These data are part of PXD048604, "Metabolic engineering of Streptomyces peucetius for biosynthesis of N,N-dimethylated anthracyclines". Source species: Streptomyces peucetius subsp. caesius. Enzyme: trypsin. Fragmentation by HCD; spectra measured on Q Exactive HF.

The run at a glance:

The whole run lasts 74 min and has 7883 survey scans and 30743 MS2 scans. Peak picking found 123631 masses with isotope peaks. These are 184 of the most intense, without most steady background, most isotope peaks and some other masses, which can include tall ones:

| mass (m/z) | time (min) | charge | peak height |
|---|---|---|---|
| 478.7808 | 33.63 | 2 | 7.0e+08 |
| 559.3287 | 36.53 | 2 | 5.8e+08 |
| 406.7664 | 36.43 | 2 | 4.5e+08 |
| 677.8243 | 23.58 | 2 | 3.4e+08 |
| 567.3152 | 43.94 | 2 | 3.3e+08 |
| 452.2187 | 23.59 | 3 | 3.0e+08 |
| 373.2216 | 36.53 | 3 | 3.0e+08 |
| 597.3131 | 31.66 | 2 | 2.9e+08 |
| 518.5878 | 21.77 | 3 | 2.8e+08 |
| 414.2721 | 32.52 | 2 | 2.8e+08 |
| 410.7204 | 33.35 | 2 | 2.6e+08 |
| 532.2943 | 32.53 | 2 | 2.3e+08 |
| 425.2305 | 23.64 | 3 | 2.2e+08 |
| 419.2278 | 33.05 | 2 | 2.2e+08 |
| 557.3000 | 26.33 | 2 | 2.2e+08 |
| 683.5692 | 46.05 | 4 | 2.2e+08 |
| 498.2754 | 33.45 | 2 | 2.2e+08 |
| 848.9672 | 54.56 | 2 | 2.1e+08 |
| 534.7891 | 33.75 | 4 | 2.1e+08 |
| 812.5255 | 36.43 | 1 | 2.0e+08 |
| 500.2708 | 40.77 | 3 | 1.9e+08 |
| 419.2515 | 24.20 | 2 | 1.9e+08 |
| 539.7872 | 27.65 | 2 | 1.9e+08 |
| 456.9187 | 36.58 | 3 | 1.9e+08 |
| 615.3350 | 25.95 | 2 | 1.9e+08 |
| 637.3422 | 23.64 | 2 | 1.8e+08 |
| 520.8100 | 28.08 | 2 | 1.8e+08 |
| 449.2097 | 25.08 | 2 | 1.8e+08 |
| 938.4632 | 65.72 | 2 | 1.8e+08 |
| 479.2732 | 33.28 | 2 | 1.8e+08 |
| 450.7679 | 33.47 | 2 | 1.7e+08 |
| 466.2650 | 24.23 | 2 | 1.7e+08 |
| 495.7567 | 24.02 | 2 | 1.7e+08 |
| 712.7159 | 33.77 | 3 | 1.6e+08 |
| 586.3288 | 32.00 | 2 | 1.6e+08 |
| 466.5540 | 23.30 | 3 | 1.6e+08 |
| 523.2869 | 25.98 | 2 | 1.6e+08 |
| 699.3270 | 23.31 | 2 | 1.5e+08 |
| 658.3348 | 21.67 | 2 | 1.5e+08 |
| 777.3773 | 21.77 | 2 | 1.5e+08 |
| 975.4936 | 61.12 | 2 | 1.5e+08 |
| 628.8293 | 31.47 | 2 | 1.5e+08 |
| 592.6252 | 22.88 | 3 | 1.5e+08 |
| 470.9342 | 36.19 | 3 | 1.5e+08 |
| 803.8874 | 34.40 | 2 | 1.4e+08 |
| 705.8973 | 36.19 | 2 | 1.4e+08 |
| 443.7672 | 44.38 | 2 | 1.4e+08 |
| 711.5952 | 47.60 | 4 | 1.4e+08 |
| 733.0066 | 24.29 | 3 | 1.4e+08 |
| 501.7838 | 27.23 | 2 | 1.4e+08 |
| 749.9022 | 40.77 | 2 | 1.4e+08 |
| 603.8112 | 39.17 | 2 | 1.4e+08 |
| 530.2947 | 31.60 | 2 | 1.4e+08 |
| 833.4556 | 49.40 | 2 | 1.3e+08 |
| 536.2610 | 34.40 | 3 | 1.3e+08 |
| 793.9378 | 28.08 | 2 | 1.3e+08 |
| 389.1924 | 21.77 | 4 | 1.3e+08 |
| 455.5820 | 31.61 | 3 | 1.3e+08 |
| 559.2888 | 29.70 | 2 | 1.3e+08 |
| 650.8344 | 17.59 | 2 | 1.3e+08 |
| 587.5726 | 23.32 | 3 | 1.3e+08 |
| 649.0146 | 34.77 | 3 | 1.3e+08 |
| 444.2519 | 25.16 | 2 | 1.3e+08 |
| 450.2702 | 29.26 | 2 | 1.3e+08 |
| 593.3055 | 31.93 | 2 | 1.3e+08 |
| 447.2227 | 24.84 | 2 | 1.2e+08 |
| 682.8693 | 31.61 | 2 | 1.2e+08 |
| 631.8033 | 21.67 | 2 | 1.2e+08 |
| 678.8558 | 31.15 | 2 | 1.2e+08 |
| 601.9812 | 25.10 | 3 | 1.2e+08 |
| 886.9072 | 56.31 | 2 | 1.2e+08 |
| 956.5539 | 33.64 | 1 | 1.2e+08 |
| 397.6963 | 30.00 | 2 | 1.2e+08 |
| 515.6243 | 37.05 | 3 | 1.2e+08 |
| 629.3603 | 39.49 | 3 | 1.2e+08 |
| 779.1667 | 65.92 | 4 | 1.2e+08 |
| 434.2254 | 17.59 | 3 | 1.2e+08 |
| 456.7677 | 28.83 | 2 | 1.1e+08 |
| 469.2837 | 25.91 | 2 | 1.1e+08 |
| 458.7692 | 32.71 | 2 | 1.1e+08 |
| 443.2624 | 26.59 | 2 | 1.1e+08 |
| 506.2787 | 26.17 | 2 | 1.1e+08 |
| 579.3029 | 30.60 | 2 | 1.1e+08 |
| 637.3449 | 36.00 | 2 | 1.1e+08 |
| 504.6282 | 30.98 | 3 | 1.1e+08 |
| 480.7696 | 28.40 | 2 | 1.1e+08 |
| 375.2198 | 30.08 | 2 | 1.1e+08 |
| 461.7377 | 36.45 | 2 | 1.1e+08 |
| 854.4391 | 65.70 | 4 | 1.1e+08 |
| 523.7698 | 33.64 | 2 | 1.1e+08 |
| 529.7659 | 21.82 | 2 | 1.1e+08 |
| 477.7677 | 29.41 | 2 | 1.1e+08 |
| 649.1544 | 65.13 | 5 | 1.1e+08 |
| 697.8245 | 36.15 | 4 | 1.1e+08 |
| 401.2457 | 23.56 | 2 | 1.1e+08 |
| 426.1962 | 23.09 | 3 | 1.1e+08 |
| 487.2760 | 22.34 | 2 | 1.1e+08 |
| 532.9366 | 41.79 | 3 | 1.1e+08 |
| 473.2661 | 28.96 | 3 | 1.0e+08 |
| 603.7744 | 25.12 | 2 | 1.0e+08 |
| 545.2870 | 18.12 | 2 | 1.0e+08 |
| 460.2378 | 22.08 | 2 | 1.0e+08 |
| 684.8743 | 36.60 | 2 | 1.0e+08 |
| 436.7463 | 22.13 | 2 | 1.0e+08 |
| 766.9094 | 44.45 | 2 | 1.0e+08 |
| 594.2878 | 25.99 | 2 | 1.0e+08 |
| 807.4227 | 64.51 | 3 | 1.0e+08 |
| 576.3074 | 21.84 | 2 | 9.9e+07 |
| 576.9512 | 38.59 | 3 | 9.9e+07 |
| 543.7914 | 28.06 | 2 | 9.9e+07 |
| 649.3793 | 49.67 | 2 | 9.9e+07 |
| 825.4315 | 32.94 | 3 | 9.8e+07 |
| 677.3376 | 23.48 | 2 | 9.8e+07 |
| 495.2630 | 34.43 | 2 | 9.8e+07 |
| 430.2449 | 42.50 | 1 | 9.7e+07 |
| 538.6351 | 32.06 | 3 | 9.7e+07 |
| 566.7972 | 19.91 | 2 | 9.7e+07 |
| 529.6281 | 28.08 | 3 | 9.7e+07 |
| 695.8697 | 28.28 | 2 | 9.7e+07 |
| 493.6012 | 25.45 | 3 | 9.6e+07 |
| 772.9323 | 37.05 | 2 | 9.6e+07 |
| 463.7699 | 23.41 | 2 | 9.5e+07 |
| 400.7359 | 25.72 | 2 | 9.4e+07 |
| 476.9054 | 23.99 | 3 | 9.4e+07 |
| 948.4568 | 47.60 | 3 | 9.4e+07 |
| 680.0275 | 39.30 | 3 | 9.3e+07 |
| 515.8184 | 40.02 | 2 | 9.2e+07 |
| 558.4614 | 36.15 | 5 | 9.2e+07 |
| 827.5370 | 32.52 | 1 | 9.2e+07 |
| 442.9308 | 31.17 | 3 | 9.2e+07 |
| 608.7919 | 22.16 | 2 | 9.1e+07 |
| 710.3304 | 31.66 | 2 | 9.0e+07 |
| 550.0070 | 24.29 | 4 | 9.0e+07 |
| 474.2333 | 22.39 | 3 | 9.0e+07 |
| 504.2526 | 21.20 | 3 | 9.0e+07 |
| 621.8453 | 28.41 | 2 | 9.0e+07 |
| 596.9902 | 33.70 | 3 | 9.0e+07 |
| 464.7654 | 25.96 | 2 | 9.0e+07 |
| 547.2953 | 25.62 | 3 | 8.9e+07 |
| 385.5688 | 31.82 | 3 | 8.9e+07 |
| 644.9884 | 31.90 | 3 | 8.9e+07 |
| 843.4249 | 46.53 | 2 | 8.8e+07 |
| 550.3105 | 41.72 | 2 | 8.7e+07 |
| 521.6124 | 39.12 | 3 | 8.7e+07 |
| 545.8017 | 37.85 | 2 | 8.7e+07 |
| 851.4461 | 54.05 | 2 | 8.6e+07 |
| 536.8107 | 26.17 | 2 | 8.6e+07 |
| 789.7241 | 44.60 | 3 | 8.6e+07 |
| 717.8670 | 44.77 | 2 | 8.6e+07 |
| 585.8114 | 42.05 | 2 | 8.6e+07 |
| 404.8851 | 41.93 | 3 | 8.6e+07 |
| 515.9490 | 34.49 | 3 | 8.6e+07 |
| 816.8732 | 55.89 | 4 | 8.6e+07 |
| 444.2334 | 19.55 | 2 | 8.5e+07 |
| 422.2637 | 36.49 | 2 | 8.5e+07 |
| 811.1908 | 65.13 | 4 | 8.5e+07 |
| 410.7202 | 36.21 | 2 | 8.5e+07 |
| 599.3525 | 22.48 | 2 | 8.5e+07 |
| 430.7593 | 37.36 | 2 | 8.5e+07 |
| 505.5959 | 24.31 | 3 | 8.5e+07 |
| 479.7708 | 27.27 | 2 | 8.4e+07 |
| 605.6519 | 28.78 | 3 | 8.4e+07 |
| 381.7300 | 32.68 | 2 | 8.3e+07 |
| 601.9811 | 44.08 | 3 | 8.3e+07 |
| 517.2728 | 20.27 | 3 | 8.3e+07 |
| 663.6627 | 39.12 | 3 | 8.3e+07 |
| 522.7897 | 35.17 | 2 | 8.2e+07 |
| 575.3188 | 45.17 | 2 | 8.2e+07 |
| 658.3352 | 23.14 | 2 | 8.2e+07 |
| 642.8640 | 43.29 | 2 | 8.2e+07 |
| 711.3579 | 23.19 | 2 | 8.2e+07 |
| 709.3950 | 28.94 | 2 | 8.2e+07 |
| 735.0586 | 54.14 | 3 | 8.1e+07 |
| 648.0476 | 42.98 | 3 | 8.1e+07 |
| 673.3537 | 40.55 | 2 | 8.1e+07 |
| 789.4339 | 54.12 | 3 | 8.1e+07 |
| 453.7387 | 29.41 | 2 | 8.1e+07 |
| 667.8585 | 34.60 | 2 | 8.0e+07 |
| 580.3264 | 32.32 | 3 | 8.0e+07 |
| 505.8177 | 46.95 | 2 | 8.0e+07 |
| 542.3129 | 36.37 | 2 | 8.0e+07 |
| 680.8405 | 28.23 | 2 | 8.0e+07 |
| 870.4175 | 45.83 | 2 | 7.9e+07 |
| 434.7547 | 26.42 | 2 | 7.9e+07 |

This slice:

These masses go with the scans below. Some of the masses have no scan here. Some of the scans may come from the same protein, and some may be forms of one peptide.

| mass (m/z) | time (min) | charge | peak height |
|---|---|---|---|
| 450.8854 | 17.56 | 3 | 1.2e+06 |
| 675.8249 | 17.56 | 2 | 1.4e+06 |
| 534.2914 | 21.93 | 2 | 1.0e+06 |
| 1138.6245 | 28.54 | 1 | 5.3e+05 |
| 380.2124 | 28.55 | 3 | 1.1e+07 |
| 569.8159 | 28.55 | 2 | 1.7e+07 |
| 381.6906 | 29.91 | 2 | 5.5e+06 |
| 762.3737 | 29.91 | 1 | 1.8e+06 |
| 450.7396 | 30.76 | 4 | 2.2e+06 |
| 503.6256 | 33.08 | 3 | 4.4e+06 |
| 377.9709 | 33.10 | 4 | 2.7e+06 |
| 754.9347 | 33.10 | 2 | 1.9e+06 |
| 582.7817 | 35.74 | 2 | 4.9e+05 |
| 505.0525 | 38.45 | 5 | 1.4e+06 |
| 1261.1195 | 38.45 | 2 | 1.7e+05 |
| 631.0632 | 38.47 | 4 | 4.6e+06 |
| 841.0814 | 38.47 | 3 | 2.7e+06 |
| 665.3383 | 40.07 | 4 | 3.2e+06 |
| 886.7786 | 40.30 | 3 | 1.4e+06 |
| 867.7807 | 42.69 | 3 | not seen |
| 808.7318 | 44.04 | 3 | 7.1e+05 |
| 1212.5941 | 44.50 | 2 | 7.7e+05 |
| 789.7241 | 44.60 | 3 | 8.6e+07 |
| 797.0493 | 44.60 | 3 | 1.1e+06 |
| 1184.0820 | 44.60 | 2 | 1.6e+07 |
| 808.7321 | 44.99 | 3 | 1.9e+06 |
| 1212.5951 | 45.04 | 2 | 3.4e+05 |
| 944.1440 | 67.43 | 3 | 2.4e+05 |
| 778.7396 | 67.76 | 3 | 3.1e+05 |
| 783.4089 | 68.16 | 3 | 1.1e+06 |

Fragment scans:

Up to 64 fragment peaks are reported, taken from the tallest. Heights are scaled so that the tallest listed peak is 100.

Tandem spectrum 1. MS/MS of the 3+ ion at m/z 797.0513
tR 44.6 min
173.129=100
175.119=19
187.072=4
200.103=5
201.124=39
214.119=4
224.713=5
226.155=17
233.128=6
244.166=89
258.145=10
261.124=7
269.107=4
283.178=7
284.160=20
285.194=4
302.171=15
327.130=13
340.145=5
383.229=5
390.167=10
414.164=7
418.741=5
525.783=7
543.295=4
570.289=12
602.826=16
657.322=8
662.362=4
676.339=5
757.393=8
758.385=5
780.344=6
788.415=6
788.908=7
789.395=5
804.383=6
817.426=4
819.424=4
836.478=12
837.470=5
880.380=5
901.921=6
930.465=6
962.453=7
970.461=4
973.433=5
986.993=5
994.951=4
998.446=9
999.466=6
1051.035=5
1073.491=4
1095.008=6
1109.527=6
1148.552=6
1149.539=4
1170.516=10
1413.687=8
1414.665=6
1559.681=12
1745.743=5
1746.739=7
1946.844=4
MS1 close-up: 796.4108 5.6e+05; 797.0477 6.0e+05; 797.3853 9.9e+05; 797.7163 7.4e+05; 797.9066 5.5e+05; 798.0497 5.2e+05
Likeliest peptide: TVTVGEPYEPGKFSAFSPNDPK with a sodium ion in place of a proton (+21.982 Da); the site is not settled
Chance of being right: 0.90
Assigned peaks:
mz,ion
173.13,a2
187.07,int GE
201.12,b2
226.16,y2-18
233.13,int PY-28
244.17,y2
258.15,int TVG
261.12,int PY
283.18,int PGK
284.16,b3-18
302.17,b3
327.13,int PND
383.23,b4-18
390.17,int EPY
414.16,int SPND
570.29,y5
657.32,y6
804.38,y7
901.92,y16^2+
962.45,y9
994.95,y18^2+
998.45,b9
1073.49,b20^2+
1095.01,y20^2+
1109.53,y10

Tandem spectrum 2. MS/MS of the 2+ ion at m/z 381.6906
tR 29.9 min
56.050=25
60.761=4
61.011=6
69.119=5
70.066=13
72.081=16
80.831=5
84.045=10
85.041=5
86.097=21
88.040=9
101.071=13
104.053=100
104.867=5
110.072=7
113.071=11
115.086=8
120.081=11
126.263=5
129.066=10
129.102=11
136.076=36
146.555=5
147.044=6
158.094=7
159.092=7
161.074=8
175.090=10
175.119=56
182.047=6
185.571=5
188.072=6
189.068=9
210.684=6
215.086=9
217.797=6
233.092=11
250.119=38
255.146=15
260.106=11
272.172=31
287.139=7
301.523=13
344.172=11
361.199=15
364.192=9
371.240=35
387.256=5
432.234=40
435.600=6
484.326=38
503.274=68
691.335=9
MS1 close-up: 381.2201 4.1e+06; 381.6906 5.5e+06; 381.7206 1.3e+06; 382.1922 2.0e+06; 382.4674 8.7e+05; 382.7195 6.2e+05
Likeliest peptide: AGMAAWR
Chance of being right: 0.99
Assigned peaks:
mz,ion
101.07,a2
104.05,imm. M
129.07,b2
158.09,y1-17
159.09,imm. W
161.07,int GM-28
175.12,y1
189.07,int GM
260.11,b3
344.17,y2-17
361.20,y2
432.23,y3
503.27,y4
691.34,y6

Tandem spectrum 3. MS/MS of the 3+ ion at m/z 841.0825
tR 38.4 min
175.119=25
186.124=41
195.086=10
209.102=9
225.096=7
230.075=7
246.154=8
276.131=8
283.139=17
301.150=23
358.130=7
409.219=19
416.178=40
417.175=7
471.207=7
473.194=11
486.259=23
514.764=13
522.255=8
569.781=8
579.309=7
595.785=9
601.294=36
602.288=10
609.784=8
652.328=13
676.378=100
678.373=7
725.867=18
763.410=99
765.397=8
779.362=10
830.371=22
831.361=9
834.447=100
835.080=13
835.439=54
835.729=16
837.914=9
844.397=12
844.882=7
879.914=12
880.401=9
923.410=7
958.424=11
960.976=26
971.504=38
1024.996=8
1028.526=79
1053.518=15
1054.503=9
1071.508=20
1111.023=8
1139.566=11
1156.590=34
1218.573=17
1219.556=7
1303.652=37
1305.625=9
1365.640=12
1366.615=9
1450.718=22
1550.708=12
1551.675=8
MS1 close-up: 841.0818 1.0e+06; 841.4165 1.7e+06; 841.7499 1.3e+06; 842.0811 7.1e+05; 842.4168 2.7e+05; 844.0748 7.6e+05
Likeliest peptide: GKDDGKGGDQIFFQGHASPGIYAR
Chance of being right: 0.99
Assigned peaks:
mz,ion
175.12,y1
186.12,b2
195.09,int GH
209.10,int HA
230.08,int GGD
246.15,y2
283.14,b3-18
301.15,b3
409.22,y3
416.18,b4
471.21,b10-17^2+
473.19,b5
486.26,y9^2+
514.76,y10^2+
601.29,b6
609.78,b12^2+
652.33,y12^2+
676.38,y6
725.87,y13^2+
763.41,y7
830.37,b9
834.45,y8
835.08,parent-18^3+
837.91,y15-17^2+
844.40,b16^2+
879.91,b17^2+
958.42,b10
960.98,y18^2+
971.50,y9
1028.53,y10
1053.52,y20^2+
1071.51,b11
1139.57,y11-17
1156.59,y11
1218.57,b12
1303.65,y12
1365.64,b13
1450.72,y13
1550.71,b15

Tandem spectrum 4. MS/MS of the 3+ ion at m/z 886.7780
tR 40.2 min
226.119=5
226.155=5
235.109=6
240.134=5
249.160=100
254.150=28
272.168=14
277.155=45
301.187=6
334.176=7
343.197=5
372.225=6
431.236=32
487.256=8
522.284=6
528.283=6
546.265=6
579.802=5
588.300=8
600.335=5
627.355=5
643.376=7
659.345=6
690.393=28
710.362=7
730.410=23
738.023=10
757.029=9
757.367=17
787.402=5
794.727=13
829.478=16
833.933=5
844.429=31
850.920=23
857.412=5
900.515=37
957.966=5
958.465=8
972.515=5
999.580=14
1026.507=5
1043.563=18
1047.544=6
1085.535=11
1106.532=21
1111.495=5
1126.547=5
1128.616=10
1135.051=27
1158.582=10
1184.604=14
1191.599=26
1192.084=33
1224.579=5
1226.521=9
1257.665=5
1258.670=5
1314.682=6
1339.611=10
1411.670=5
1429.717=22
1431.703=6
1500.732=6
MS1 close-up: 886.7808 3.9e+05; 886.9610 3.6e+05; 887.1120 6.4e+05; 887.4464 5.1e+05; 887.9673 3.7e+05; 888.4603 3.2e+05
Likeliest peptide: YILGPAEVDGRDVDDAKGQLDQQR
Chance of being right: 0.99
Assigned peaks:
mz,ion
226.12,int GPA
249.16,a2
277.16,b2
372.23,b3-18
431.24,y3
522.28,y9^2+
546.27,y4
579.80,y10^2+
659.35,y5
757.03,y21^3+
757.37,y21^3+ M+1
787.40,y6
794.73,y22^3+
844.43,y7
850.92,y15^2+
957.97,y17^2+
958.47,y17^2+ M+1
972.52,y8
1043.56,y9
1106.53,y20^2+
1126.55,y21-17^2+
1135.05,y21^2+
1158.58,y10
1191.60,y22^2+
1500.73,b14

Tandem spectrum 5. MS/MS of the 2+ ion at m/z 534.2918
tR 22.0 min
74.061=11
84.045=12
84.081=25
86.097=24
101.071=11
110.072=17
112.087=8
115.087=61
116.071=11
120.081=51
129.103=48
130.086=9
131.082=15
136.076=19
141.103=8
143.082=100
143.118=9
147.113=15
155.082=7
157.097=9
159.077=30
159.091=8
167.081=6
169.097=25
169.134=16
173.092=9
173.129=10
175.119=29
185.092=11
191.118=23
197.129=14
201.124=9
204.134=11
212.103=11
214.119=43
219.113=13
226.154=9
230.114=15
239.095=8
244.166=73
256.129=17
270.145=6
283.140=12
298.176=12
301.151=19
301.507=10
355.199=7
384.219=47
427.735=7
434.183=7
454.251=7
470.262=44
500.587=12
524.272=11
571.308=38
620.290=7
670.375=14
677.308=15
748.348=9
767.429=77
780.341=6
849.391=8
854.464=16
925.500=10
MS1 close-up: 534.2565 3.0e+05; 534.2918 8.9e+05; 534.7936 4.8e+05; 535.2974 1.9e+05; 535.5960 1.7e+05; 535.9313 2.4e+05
Likeliest peptide: AAASPVTPEPK
Chance of being right: 0.99
Assigned peaks:
mz,ion
74.06,imm. T
84.05,imm. E-18
84.08,imm. K-17
115.09,a2
129.10,y1-18
130.09,y1-17
131.08,int AS-28
143.08,b2
147.11,y1
157.10,int SP-28
159.08,int AS
167.08,int SP-18
169.13,int PV-28
173.13,int VT-28
185.09,int SP
197.13,int PV
201.12,int VT
212.10,int AAS-18
214.12,b3
226.15,y2-18
230.11,int AAS
244.17,y2
256.13,int ASP
283.14,b4-18
298.18,int PVT
301.15,b4
355.20,y3-18
384.22,y7^2+
427.74,y8^2+
454.25,y9-18^2+
470.26,y4
524.27,int PVTPE
571.31,y5
670.38,y6
767.43,y7
854.46,y8
925.50,y9

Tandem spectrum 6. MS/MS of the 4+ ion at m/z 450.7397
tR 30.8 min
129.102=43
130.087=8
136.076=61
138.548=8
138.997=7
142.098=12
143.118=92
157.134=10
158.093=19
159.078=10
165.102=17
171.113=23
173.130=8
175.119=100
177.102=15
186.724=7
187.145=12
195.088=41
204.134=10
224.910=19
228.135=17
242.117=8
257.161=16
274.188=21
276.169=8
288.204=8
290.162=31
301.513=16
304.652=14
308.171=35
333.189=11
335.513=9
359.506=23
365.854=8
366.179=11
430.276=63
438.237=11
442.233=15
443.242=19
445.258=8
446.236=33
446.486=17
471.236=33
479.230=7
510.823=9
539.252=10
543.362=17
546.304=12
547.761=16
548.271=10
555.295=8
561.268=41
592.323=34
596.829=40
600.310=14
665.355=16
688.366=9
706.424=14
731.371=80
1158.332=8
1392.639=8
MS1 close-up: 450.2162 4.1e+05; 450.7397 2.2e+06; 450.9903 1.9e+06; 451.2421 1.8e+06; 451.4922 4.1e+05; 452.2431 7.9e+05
Likeliest peptide: HGLYHTNRDYLGVVR
Chance of being right: 0.99
Assigned peaks:
mz,ion
136.08,imm. Y
143.12,int GL-28
158.09,y1-17
171.11,int GL
175.12,y1
195.09,b2
257.16,y2-17
274.19,y2
290.16,b3-18
304.65,b5^2+
308.17,b3
430.28,y4
443.24,a4
446.24,parent-18^4+
446.49,parent-17^4+
471.24,b4
539.25,b9-17^2+
543.36,y5
546.30,y9^2+
547.76,b9^2+
596.83,y10^2+
665.36,y11^2+
706.42,y6

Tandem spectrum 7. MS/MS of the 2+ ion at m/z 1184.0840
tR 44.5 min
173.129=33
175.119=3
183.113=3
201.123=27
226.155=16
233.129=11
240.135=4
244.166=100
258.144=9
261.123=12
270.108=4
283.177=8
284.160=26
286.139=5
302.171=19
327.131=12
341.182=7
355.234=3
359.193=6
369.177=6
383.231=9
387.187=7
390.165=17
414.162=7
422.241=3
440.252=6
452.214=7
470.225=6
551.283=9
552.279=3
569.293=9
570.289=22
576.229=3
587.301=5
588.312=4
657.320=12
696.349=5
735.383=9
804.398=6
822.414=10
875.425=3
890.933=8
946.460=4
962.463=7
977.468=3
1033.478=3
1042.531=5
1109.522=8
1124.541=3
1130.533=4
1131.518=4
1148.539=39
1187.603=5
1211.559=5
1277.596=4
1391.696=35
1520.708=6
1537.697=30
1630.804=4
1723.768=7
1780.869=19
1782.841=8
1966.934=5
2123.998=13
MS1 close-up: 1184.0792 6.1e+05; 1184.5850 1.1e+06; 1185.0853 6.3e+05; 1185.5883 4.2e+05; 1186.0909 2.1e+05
Relative to scan 1, this peptide measures about 21.98 Da lighter. Shared peaks include scan 1's b2, b3, y2, y5, y6, y7, y9 and y10. Moved by the same mass, divided by the ion's charge: that scan's y16^2+ to 890.93.
Likeliest peptide: TVTVGEPYEPGKFSAFSPNDPK
Chance of being right: 0.99
Assigned peaks:
mz,ion
173.13,a2
183.11,b2-18
201.12,b2
226.16,y2-18
233.13,int PY-28
240.14,int TVG-18
244.17,y2
258.14,int TVG
261.12,int PY
283.18,int PGK
284.16,b3-18
286.14,int VGE
302.17,b3
327.13,int PND
341.18,y3-18
359.19,y3
383.23,b4-18
387.19,int TVGE
390.17,int EPY
414.16,int SPND
440.25,b5-18
552.28,y5-18
569.29,b6-18
570.29,y5
587.30,b6
588.31,int PGKFSA
657.32,y6
696.35,y13^2+
804.40,y7
875.43,y8
890.93,y16^2+
946.46,y17-18^2+
962.46,y9
1109.52,y10
1124.54,y21-18^2+
1130.53,b11
1277.60,y12-17
1391.70,y13
1780.87,y16
1966.93,y18
2124.00,b20

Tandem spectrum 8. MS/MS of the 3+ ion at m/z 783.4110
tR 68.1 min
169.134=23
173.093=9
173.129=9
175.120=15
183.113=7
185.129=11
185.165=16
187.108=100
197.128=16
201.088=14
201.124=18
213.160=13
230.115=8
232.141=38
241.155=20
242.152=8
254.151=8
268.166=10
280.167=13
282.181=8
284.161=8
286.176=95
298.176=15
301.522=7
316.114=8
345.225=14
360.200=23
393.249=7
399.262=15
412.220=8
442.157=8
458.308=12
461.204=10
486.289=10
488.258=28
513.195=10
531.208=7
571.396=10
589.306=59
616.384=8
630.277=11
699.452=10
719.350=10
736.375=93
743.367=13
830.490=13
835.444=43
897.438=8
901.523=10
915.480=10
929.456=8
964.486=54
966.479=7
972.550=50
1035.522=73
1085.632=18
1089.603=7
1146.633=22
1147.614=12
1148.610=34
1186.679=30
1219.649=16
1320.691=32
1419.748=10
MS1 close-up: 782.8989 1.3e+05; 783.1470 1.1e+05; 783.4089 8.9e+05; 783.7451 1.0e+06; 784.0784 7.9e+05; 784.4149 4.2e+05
Likeliest peptide: unidentified

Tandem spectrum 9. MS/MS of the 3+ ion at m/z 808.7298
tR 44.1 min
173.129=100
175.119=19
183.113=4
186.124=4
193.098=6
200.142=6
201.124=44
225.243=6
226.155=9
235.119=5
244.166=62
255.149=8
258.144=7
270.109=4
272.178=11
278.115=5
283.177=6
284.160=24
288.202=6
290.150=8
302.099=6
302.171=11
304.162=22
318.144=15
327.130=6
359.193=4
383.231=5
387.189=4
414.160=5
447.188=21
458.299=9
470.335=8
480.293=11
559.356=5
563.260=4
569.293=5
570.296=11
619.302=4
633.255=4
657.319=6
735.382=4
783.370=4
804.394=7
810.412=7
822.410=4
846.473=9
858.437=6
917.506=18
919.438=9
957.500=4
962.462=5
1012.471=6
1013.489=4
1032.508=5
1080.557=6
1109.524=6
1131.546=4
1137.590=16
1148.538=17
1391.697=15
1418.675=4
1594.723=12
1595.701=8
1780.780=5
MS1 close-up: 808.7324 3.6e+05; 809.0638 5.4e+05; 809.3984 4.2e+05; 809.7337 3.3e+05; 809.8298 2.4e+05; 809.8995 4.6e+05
Compared with scan 7, the neutral mass is about 57.01 Da heavier. Recurring here: scan 7's y2, y3, y5, y6, y7, y9, y10 and y13. Shifted by that mass, divided by the ion's charge: scan 7's y16^2+ to 919.44.
Likeliest peptide: TVTVGEPYE(+57.02)PGKFSAFSPNDPK
Chance of being right: 0.70
Assigned peaks:
mz,ion
173.13,a2
183.11,b2-18
186.12,int GK
201.12,b2
226.16,y2-18
244.17,y2
258.14,int TVG
283.18,int PGK
284.16,b3-18
302.17,b3
327.13,int PND
359.19,y3
383.23,b4-18
387.19,int TVGE
414.16,int SPND
447.19,int PYE(+57.02)
569.29,b6-18
570.30,y5
657.32,y6
804.39,y7
919.44,y16^2+
962.46,y9
1012.47,y18^2+
1109.52,y10
1391.70,y13

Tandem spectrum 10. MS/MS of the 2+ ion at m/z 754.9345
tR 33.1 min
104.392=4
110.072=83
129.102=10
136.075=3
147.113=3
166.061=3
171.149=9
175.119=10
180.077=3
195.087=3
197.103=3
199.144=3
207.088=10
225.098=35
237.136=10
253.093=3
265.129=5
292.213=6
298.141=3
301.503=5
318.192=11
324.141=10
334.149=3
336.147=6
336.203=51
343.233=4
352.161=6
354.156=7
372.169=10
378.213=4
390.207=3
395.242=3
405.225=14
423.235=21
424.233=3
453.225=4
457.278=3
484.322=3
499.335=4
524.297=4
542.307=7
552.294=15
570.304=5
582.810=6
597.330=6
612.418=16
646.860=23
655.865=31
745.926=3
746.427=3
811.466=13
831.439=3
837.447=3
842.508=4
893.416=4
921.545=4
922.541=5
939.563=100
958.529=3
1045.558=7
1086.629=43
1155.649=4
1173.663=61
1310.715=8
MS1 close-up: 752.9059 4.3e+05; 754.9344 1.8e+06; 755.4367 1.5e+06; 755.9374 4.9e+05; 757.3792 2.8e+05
Likeliest peptide: VVHSFPTEIRPVK
Chance of being right: 0.99
Assigned peaks:
mz,ion
110.07,imm. H
129.10,y1-18
147.11,y1
171.15,a2
197.10,int HS-28
199.14,b2
207.09,int HS-18
225.10,int HS
237.14,int VH
318.19,b3-18
336.20,b3
343.23,y3
354.16,int HSF-18
372.17,int HSF
395.24,a4
405.23,b4-18
423.24,b4
499.34,y4
542.31,a5
552.29,b5-18
570.30,b5
612.42,y5
646.86,y11-18^2+
655.87,y11^2+
745.93,parent-18^2+
746.43,parent-18^2+ M+1
842.51,y7
921.55,y8-18
922.54,y8-17
939.56,y8
1086.63,y9
1155.65,y10-18
1173.66,y10
1310.72,y11

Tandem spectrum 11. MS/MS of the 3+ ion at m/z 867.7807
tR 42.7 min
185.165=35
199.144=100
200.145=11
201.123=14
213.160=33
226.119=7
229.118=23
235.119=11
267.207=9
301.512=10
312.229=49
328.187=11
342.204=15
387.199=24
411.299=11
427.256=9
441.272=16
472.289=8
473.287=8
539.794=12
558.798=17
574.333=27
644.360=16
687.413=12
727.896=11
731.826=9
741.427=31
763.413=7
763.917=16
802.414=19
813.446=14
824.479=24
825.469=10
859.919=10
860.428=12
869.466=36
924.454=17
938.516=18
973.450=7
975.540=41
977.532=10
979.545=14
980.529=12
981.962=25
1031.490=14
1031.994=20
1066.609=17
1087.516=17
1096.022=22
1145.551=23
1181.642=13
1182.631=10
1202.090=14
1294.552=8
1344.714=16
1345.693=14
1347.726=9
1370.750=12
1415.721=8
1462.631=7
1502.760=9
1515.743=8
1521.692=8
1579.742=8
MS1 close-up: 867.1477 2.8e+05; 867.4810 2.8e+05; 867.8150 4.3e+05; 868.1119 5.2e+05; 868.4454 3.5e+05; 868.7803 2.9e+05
Likeliest peptide: VVIVEVDEDTSAYDKNHITNAIR
Chance of being right: 0.99
Assigned peaks:
mz,ion
185.17,int VI-28
199.14,b2
200.15,b2 M+1
201.12,int VE-28
213.16,int VI
229.12,int VE
312.23,b3
328.19,int VEV
342.20,int IVE
411.30,b4
441.27,int VIVE
473.29,y4
574.33,y5
687.41,y6
802.41,y14^2+
824.48,y7
859.92,y15^2+
924.45,y16^2+
938.52,y8
973.45,y17-17^2+
981.96,y17^2+
1031.49,y18^2+
1031.99,y18^2+ M+1
1066.61,y9
1087.52,y19-17^2+
1096.02,y19^2+
1145.55,y20^2+
1181.64,y10
1202.09,y21^2+
1344.71,y11
1415.72,y12
1502.76,y13

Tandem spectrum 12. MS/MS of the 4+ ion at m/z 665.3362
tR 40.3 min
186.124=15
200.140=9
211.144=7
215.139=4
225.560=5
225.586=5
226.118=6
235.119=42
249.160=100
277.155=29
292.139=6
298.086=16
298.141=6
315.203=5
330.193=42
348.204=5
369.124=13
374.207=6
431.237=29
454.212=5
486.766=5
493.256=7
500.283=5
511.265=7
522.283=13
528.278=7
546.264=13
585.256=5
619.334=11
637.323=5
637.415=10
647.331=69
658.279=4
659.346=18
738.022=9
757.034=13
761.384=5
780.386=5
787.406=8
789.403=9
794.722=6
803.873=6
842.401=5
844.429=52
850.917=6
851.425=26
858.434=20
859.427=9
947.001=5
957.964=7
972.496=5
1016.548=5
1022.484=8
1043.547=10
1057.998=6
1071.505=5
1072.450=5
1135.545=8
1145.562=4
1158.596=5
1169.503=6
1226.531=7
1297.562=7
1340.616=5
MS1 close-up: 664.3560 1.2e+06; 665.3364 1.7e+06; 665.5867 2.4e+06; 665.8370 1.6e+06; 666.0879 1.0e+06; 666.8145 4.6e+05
The same neutral mass as scan 4, in a different charge state and at about the same time. The peaks in common include scan 4's y7, y9, y9^2+, y10, y15^2+, y17^2+, y21^3+ and y22^3+.
Likeliest peptide: YILGPAEVDGRDVDDAKGQLDQQR
Chance of being right: 0.99
Assigned peaks:
mz,ion
186.12,int KG
200.14,int AK
226.12,int GPA
249.16,a2
277.16,b2
298.14,int PAE
431.24,y3
486.77,y8^2+
522.28,y9^2+
546.26,y4
659.35,y5
738.02,y20^3+
757.03,y21^3+
787.41,y6
794.72,y22^3+
842.40,y15-17^2+
844.43,y7
850.92,y15^2+
957.96,y17^2+
1022.48,y18^2+
1043.55,y9
1058.00,y19^2+
1158.60,y10

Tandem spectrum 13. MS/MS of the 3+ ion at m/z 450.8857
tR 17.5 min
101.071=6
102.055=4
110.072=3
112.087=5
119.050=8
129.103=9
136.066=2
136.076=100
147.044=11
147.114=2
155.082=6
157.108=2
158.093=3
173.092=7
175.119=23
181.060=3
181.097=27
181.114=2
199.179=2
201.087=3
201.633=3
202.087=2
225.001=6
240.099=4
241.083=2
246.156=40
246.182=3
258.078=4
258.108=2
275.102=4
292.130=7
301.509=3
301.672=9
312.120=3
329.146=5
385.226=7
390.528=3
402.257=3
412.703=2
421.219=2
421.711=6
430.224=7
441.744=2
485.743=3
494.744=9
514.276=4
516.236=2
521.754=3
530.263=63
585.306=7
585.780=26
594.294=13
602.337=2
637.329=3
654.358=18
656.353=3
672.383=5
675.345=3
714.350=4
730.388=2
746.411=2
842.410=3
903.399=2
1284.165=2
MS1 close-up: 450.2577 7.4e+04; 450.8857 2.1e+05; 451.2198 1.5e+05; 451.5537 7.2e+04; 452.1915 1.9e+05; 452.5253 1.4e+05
Likeliest peptide: YQAEQEAEARR
Chance of being right: 0.99
Assigned peaks:
mz,ion
101.07,imm. Q
102.06,imm. E
112.09,imm. R-17
136.08,imm. Y
157.11,y1-18
158.09,y1-17
173.09,int AE-28
175.12,y1
201.09,int AE
201.63,y3^2+
240.10,int EQ-18
258.11,int EQ
275.10,b2-17
292.13,b2
301.67,y5^2+
329.15,int QAE
385.23,y3-17
402.26,y3
421.22,y7-18^2+
421.71,y7-17^2+
430.22,y7^2+
485.74,y8-18^2+
494.74,y8^2+
514.28,y4-17
521.75,y9-17^2+
530.26,y9^2+
585.31,y5-17
585.78,y10-17^2+
594.29,y10^2+
602.34,y5
714.35,y6-17
842.41,y7-17

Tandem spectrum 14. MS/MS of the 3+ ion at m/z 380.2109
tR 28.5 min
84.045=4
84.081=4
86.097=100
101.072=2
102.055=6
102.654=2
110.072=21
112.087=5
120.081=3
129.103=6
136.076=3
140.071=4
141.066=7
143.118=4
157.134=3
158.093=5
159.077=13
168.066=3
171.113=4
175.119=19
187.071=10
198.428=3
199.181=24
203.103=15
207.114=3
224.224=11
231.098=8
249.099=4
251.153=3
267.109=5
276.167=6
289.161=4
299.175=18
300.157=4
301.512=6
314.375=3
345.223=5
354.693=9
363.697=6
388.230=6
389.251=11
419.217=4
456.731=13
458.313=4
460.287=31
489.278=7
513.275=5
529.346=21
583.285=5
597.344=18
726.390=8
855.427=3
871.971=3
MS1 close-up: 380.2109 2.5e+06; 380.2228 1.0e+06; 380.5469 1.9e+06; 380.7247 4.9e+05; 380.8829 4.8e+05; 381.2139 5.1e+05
Likeliest peptide: LLGEEHALTR
Chance of being right: 0.90
Assigned peaks:
mz,ion
84.05,imm. E-18
86.10,imm. L/I
102.06,imm. E
110.07,imm. H
112.09,imm. R-17
143.12,int LG-28
158.09,y1-17
159.08,int GE-28
171.11,int LG
175.12,y1
187.07,int GE
199.18,a2
249.10,int EH-18
267.11,int EH
276.17,y2
299.18,y5^2+
300.16,int LGE
354.69,y6-18^2+
363.70,y6^2+
389.25,y3
419.22,y7-18^2+
456.73,y8^2+
460.29,y4
513.28,y9^2+
597.34,y5
726.39,y6
855.43,y7

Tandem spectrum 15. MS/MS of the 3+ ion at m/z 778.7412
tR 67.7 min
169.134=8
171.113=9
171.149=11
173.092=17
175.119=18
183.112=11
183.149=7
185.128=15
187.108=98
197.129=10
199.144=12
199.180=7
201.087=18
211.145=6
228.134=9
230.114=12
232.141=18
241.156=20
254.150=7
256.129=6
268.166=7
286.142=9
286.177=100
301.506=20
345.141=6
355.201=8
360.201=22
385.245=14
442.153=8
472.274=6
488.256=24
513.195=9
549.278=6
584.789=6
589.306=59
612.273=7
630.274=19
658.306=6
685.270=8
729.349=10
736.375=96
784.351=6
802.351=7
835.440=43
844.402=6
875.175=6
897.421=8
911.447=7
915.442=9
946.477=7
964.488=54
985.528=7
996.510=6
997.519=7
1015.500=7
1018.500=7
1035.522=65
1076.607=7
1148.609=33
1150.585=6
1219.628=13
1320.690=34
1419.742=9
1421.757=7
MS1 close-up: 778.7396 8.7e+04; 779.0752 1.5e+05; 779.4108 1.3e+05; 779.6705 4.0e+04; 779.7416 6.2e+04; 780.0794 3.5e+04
Likeliest peptide: SVVVSGAEDAVTAIAEVFTQQGR
Chance of being right: 0.99
Assigned peaks:
mz,ion
171.11,int AV
171.15,int VV-28
173.09,int TA
175.12,y1
185.13,int AI
187.11,b2
199.14,int VV
201.09,int AE
230.11,int TQ
232.14,y2
268.17,b3-18
286.14,int DAV
286.18,b3
345.14,int SGAE
360.20,y3
385.25,b4
472.27,b5
488.26,y4
589.31,y5
736.38,y6
835.44,y7
844.40,b9
915.44,b10
946.48,y8-18
964.49,y8
996.51,b11-18
997.52,b11-18 M+1
1018.50,y9-17
1035.52,y9
1148.61,y10
1320.69,y12

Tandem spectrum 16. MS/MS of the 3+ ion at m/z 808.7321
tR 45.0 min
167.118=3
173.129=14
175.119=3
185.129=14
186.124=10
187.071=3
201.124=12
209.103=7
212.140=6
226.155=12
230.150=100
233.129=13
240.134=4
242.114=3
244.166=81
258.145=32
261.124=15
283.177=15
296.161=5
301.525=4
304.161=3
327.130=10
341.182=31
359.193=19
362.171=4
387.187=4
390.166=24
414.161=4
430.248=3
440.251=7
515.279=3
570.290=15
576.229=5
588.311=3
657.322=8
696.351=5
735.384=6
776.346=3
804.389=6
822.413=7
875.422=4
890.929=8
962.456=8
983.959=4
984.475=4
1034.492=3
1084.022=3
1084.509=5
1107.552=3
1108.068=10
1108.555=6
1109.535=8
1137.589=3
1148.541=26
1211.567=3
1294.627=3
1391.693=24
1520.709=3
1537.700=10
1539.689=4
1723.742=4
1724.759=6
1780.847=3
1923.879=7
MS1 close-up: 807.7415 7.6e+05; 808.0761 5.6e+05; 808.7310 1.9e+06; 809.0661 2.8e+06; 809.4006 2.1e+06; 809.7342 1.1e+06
Relative to scan 7, this peptide measures about 57.02 Da heavier. The peaks in common include that scan's y7, y8, y9, y10, y13, y13^2+, y16 and y16^2+. Moved by the same mass: that scan's b2 to 258.15, b3 to 359.19.
Likeliest peptide: (+57.02)-TVTVGEPYEPGKFSAFSPNDPK
Chance of being right: 0.70
Assigned peaks:
mz,ion
173.13,int VT-28
186.12,int GK
187.07,int GE
201.12,int VT
226.16,y2-18
230.15,a2
233.13,int PY-28
240.13,b2-18
244.17,y2
258.15,b2
261.12,int PY
283.18,int PGK
327.13,int PND
341.18,b3-18
359.19,b3
387.19,int TVGE
390.17,int EPY
414.16,int SPND
430.25,int PGKF
440.25,b4-18
515.28,b5
570.29,y5
588.31,int PGKFSA
657.32,y6
696.35,y13^2+
804.39,y7
875.42,y8
890.93,y16^2+
962.46,y9
983.96,y18^2+
1084.02,y20^2+
1109.54,y10
1294.63,y12
1391.69,y13
1780.85,y16

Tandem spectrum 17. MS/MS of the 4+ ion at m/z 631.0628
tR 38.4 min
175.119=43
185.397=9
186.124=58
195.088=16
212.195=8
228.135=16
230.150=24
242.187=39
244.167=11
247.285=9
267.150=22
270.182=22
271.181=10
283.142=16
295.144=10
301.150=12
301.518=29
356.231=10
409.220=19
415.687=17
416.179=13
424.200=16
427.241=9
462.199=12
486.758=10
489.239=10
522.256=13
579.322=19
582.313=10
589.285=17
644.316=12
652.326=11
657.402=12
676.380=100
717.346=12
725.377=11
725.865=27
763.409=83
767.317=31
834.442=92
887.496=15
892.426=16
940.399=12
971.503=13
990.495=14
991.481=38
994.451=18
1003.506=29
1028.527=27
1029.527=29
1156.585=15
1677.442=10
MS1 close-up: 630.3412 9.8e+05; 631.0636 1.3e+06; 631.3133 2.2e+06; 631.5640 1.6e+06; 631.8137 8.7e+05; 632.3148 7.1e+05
The same neutral mass as scan 3, at another charge and at about the same time. Shared peaks include that scan's y6, y7, y8, y9, y10, y11, y12^2+ and y13^2+.
Likeliest peptide: GKDDGKGGDQIFFQGHASPGIYAR
Chance of being right: 0.99
Assigned peaks:
mz,ion
175.12,y1
186.12,b2
195.09,int GH
267.15,int FF-28
283.14,b3-18
295.14,int FF
301.15,b3
409.22,y3
415.69,b9^2+
416.18,b4
579.32,y5
652.33,y12^2+
676.38,y6
717.35,y13-17^2+
725.87,y13^2+
763.41,y7
834.44,y8
940.40,b10-18
971.50,y9
1028.53,y10
1029.53,y10 M+1
1156.59,y11

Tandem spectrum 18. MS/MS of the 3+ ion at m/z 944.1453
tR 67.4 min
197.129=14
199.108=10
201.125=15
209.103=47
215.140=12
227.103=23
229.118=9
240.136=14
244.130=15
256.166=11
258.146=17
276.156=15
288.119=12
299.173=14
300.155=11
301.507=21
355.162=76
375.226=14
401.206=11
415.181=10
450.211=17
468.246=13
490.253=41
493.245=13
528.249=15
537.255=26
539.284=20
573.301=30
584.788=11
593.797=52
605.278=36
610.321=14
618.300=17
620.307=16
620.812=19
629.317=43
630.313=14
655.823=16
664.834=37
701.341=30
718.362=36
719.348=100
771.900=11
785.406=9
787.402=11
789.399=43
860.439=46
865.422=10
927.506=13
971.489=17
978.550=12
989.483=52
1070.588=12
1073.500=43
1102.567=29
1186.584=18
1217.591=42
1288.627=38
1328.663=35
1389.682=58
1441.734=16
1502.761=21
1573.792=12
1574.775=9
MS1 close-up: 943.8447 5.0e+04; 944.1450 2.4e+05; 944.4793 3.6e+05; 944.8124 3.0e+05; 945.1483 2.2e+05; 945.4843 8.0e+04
Likeliest peptide: HAPGSPATPEQIAAITADIEAALDDVEK
Chance of being right: 0.99
Assigned peaks:
mz,ion
197.13,int IT-18
199.11,int TP
201.13,int DI-28
209.10,b2
215.14,int IT
227.10,int PE
229.12,int DI
256.17,int IAA
258.15,y2-18
276.16,y2
288.12,int TAD
300.16,int ADI
355.16,int PEQ
375.23,y3
401.21,int ITAD
415.18,int ALDD
450.21,b5
468.25,int PEQI
490.25,y4
528.25,b11-18^2+
537.26,b11^2+
539.28,int PEQIA
584.79,b12-18^2+
593.80,b12^2+
605.28,y5
610.32,int PEQIAA
618.30,b7
620.31,b13-18^2+
620.81,b13-18^2+ M+1
629.32,b13^2+
655.82,b14-18^2+
664.83,b14^2+
701.34,b8-18
718.36,y6
719.35,b8
771.90,b16^2+
787.40,y15^2+
789.40,y7
860.44,y8
989.48,y9
1073.50,b11
1102.57,y10
1186.58,b12
1217.59,y11
1288.63,y12
1328.66,b14
1389.68,y13
1441.73,b15
1502.76,y14
1573.79,y15

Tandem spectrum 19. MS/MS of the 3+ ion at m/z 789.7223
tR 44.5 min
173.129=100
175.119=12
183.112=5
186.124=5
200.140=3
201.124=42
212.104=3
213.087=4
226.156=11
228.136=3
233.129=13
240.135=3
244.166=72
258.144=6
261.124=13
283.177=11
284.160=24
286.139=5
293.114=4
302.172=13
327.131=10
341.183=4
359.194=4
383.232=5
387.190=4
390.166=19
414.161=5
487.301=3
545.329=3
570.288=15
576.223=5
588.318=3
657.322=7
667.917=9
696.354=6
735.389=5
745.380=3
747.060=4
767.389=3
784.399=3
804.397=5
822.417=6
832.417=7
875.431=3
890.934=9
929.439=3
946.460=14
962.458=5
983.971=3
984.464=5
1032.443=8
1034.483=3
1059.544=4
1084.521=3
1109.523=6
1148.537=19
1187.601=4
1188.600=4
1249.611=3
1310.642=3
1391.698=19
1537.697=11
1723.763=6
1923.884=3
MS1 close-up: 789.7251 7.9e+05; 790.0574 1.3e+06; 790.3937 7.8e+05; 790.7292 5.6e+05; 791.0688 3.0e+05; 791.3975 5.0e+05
Same neutral mass as scan 7, at another charge and at about the same time. Recurring here: that scan's y6, y7, y8, y9, y10, y13, y13^2+ and y16^2+.
Likeliest peptide: TVTVGEPYEPGKFSAFSPNDPK
Chance of being right: 0.99
Assigned peaks:
mz,ion
173.13,a2
183.11,b2-18
186.12,int GK
201.12,b2
212.10,int PN
213.09,int DP
226.16,y2-18
233.13,int PY-28
240.14,int TVG-18
244.17,y2
258.14,int TVG
261.12,int PY
283.18,int PGK
284.16,b3-18
286.14,int VGE
293.11,int YE
302.17,b3
327.13,int PND
341.18,y3-18
359.19,y3
383.23,b4-18
387.19,int TVGE
390.17,int EPY
414.16,int SPND
570.29,y5
588.32,int PGKFSA
657.32,y6
696.35,y13^2+
804.40,y7
875.43,y8
890.93,y16^2+
946.46,y17-18^2+
962.46,y9
983.97,y18^2+
1109.52,y10
1391.70,y13

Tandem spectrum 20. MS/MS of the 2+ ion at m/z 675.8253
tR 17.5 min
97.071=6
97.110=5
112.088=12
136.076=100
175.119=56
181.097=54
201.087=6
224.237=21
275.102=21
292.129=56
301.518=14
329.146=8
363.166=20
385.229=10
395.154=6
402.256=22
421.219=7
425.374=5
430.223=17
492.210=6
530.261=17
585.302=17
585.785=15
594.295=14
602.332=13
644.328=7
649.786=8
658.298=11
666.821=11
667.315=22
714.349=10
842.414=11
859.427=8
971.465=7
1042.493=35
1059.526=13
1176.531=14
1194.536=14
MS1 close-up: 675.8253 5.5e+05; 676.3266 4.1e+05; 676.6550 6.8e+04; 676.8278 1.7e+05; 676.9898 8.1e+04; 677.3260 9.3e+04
The same neutral mass as scan 13, in a different charge state and at about the same time. Shared peaks include scan 13's b2, y1, y3, y5, y7^2+, y9^2+ and y10^2+.
Likeliest peptide: YQAEQEAEARR
Chance of being right: 0.99
Assigned peaks:
mz,ion
112.09,imm. R-17
136.08,imm. Y
175.12,y1
201.09,int AE
275.10,b2-17
292.13,b2
329.15,int QAE
363.17,b3
385.23,y3-17
402.26,y3
421.22,y7-18^2+
430.22,y7^2+
492.21,b4
530.26,y9^2+
585.30,y5-17
585.79,y10-17^2+
594.30,y10^2+
602.33,y5
666.82,parent-18^2+
667.32,parent-17^2+
714.35,y6-17
842.41,y7-17
859.43,y7
971.47,y8-17
1042.49,y9-17
1059.53,y9
1176.53,b10

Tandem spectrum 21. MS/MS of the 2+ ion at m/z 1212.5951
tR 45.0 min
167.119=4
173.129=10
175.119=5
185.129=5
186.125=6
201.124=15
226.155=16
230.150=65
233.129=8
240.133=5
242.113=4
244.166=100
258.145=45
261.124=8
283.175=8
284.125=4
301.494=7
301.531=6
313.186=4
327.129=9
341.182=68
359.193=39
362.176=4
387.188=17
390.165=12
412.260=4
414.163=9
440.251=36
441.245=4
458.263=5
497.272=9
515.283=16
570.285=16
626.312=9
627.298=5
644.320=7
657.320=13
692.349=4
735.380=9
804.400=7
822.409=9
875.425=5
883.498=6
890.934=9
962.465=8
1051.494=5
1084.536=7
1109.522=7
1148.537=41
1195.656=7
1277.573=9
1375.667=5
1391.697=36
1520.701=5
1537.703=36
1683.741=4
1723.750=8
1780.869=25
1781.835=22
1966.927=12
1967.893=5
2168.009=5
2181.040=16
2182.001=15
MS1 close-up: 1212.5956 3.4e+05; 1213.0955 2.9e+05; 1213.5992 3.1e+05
Against scan 7, this peptide measures about 57.02 Da heavier. The peaks in common include that scan's y7, y8, y9, y10, y13, y16, y16^2+ and y18. Shifted by that mass: that scan's b2 to 258.15, b3 to 359.19, b6 to 644.32, b20 to 2181.04.
Likeliest peptide: (+57.02)-TVTVGEPYEPGKFSAFSPNDPK
Chance of being right: 0.60
Assigned peaks:
mz,ion
173.13,int VT-28
186.13,int GK
201.12,int VT
226.16,y2-18
230.15,a2
233.13,int PY-28
240.13,b2-18
244.17,y2
258.15,b2
261.12,int PY
283.18,int PGK
284.13,int GEP
327.13,int PND
341.18,b3-18
359.19,b3
387.19,int TVGE
390.17,int EPY
414.16,int SPND
440.25,b4-18
458.26,b4
497.27,b5-18
515.28,b5
570.29,y5
626.31,b6-18
644.32,b6
657.32,y6
804.40,y7
875.43,y8
890.93,y16^2+
962.47,y9
1109.52,y10
1391.70,y13
1780.87,y16
1966.93,y18
2181.04,b20

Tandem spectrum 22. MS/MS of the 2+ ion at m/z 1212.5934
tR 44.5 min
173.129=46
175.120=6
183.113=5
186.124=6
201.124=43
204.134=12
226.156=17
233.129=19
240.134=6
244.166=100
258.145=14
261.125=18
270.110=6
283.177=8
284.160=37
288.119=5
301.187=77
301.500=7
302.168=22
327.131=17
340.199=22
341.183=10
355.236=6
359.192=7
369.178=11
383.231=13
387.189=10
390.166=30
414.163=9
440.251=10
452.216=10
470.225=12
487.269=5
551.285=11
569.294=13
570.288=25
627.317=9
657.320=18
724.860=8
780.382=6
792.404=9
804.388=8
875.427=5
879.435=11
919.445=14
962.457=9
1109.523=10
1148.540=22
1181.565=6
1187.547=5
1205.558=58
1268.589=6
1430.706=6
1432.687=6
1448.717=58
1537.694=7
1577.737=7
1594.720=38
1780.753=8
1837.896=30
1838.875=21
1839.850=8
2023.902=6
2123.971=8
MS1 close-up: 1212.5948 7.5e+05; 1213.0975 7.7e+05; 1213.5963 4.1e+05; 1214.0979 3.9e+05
Relative to scan 7, this peptide measures about 57.02 Da heavier. The peaks in common include that scan's y2, y3, y5, y6, y7, y8, y9 and y10. Moved by the same mass, divided by the ion's charge: that scan's y13 to 1448.72, y13^2+ to 724.86, y16^2+ to 919.45.
Likeliest peptide: TVTVGEPYEPGK(+57.02)FSAFSPNDPK
Chance of being right: 0.70
Assigned peaks:
mz,ion
173.13,a2
183.11,b2-18
201.12,b2
226.16,y2-18
233.13,int PY-28
240.13,int TVG-18
244.17,y2
258.15,int TVG
261.13,int PY
284.16,b3-18
302.17,b3
327.13,int PND
340.20,int PGK(+57.02)
341.18,y3-18
359.19,y3
383.23,b4-18
387.19,int TVGE
390.17,int EPY
414.16,int SPND
440.25,b5-18
487.27,int PGK(+57.02)F
569.29,b6-18
570.29,y5
657.32,y6
724.86,y13^2+
780.38,y14-18^2+
804.39,y7
875.43,y8
919.45,y16^2+
962.46,y9
1109.52,y10
1430.71,y13-18
1448.72,y13

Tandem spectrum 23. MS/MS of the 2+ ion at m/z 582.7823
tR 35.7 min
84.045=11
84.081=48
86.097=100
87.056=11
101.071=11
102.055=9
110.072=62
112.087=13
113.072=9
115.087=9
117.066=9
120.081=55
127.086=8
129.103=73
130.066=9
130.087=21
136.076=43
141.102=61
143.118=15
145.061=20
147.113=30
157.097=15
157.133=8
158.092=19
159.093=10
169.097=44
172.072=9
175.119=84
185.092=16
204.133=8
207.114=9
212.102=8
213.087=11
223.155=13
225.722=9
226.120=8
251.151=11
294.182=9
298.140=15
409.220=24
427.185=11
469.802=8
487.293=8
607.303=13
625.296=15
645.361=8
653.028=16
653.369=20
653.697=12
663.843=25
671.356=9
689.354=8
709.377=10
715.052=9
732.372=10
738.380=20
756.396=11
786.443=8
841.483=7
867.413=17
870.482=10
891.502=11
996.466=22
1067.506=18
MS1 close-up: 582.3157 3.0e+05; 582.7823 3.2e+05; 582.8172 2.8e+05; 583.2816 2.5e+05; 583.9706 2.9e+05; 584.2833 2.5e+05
Likeliest peptide: PAEELTDSFR
Chance of being right: 0.99
Assigned peaks:
mz,ion
84.05,imm. E-18
86.10,imm. L/I
102.06,imm. E
112.09,imm. R-17
120.08,imm. F
141.10,a2
158.09,y1-17
169.10,b2
175.12,y1
298.14,b3
409.22,y3
427.19,b4
625.30,y5
738.38,y6
996.47,y8
1067.51,y9

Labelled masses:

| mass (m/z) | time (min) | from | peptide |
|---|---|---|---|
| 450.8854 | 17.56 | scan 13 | YQAEQEAEARR |
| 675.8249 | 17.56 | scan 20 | YQAEQEAEARR |
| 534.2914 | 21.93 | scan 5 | AAASPVTPEPK |
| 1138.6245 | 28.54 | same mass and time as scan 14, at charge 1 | LLGEEHALTR |
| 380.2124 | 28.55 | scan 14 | LLGEEHALTR |
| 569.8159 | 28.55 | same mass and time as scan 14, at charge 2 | LLGEEHALTR |
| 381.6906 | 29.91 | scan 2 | AGMAAWR |
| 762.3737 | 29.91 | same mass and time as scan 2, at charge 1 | AGMAAWR |
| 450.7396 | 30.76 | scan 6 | HGLYHTNRDYLGVVR |
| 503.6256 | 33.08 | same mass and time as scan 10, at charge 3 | VVHSFPTEIRPVK |
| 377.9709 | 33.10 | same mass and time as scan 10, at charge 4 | VVHSFPTEIRPVK |
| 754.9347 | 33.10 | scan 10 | VVHSFPTEIRPVK |
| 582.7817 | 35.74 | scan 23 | PAEELTDSFR |
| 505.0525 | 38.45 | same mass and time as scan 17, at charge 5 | GKDDGKGGDQIFFQGHASPGIYAR |
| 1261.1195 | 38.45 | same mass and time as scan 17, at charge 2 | GKDDGKGGDQIFFQGHASPGIYAR |
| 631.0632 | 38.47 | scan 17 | GKDDGKGGDQIFFQGHASPGIYAR |
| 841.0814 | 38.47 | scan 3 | GKDDGKGGDQIFFQGHASPGIYAR |
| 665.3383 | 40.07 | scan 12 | YILGPAEVDGRDVDDAKGQLDQQR |
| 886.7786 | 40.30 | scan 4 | YILGPAEVDGRDVDDAKGQLDQQR |
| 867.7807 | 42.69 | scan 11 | VVIVEVDEDTSAYDKNHITNAIR |
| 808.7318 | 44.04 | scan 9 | TVTVGEPYE(+57.02)PGKFSAFSPNDPK (uncertain) |
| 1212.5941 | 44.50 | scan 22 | TVTVGEPYEPGK(+57.02)FSAFSPNDPK (uncertain) |
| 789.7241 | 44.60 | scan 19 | TVTVGEPYEPGKFSAFSPNDPK |
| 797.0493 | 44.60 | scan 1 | TVTVGEPYEPGKFSAFSPNDPK with a sodium ion in place of a proton (+21.982 Da); the site is not settled |
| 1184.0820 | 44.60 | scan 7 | TVTVGEPYEPGKFSAFSPNDPK |
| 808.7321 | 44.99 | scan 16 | (+57.02)-TVTVGEPYEPGKFSAFSPNDPK (uncertain) |
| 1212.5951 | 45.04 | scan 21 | (+57.02)-TVTVGEPYEPGKFSAFSPNDPK (uncertain) |
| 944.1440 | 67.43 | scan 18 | HAPGSPATPEQIAAITADIEAALDDVEK |
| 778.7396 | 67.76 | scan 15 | SVVVSGAEDAVTAIAEVFTQQGR |
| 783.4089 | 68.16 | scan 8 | no label |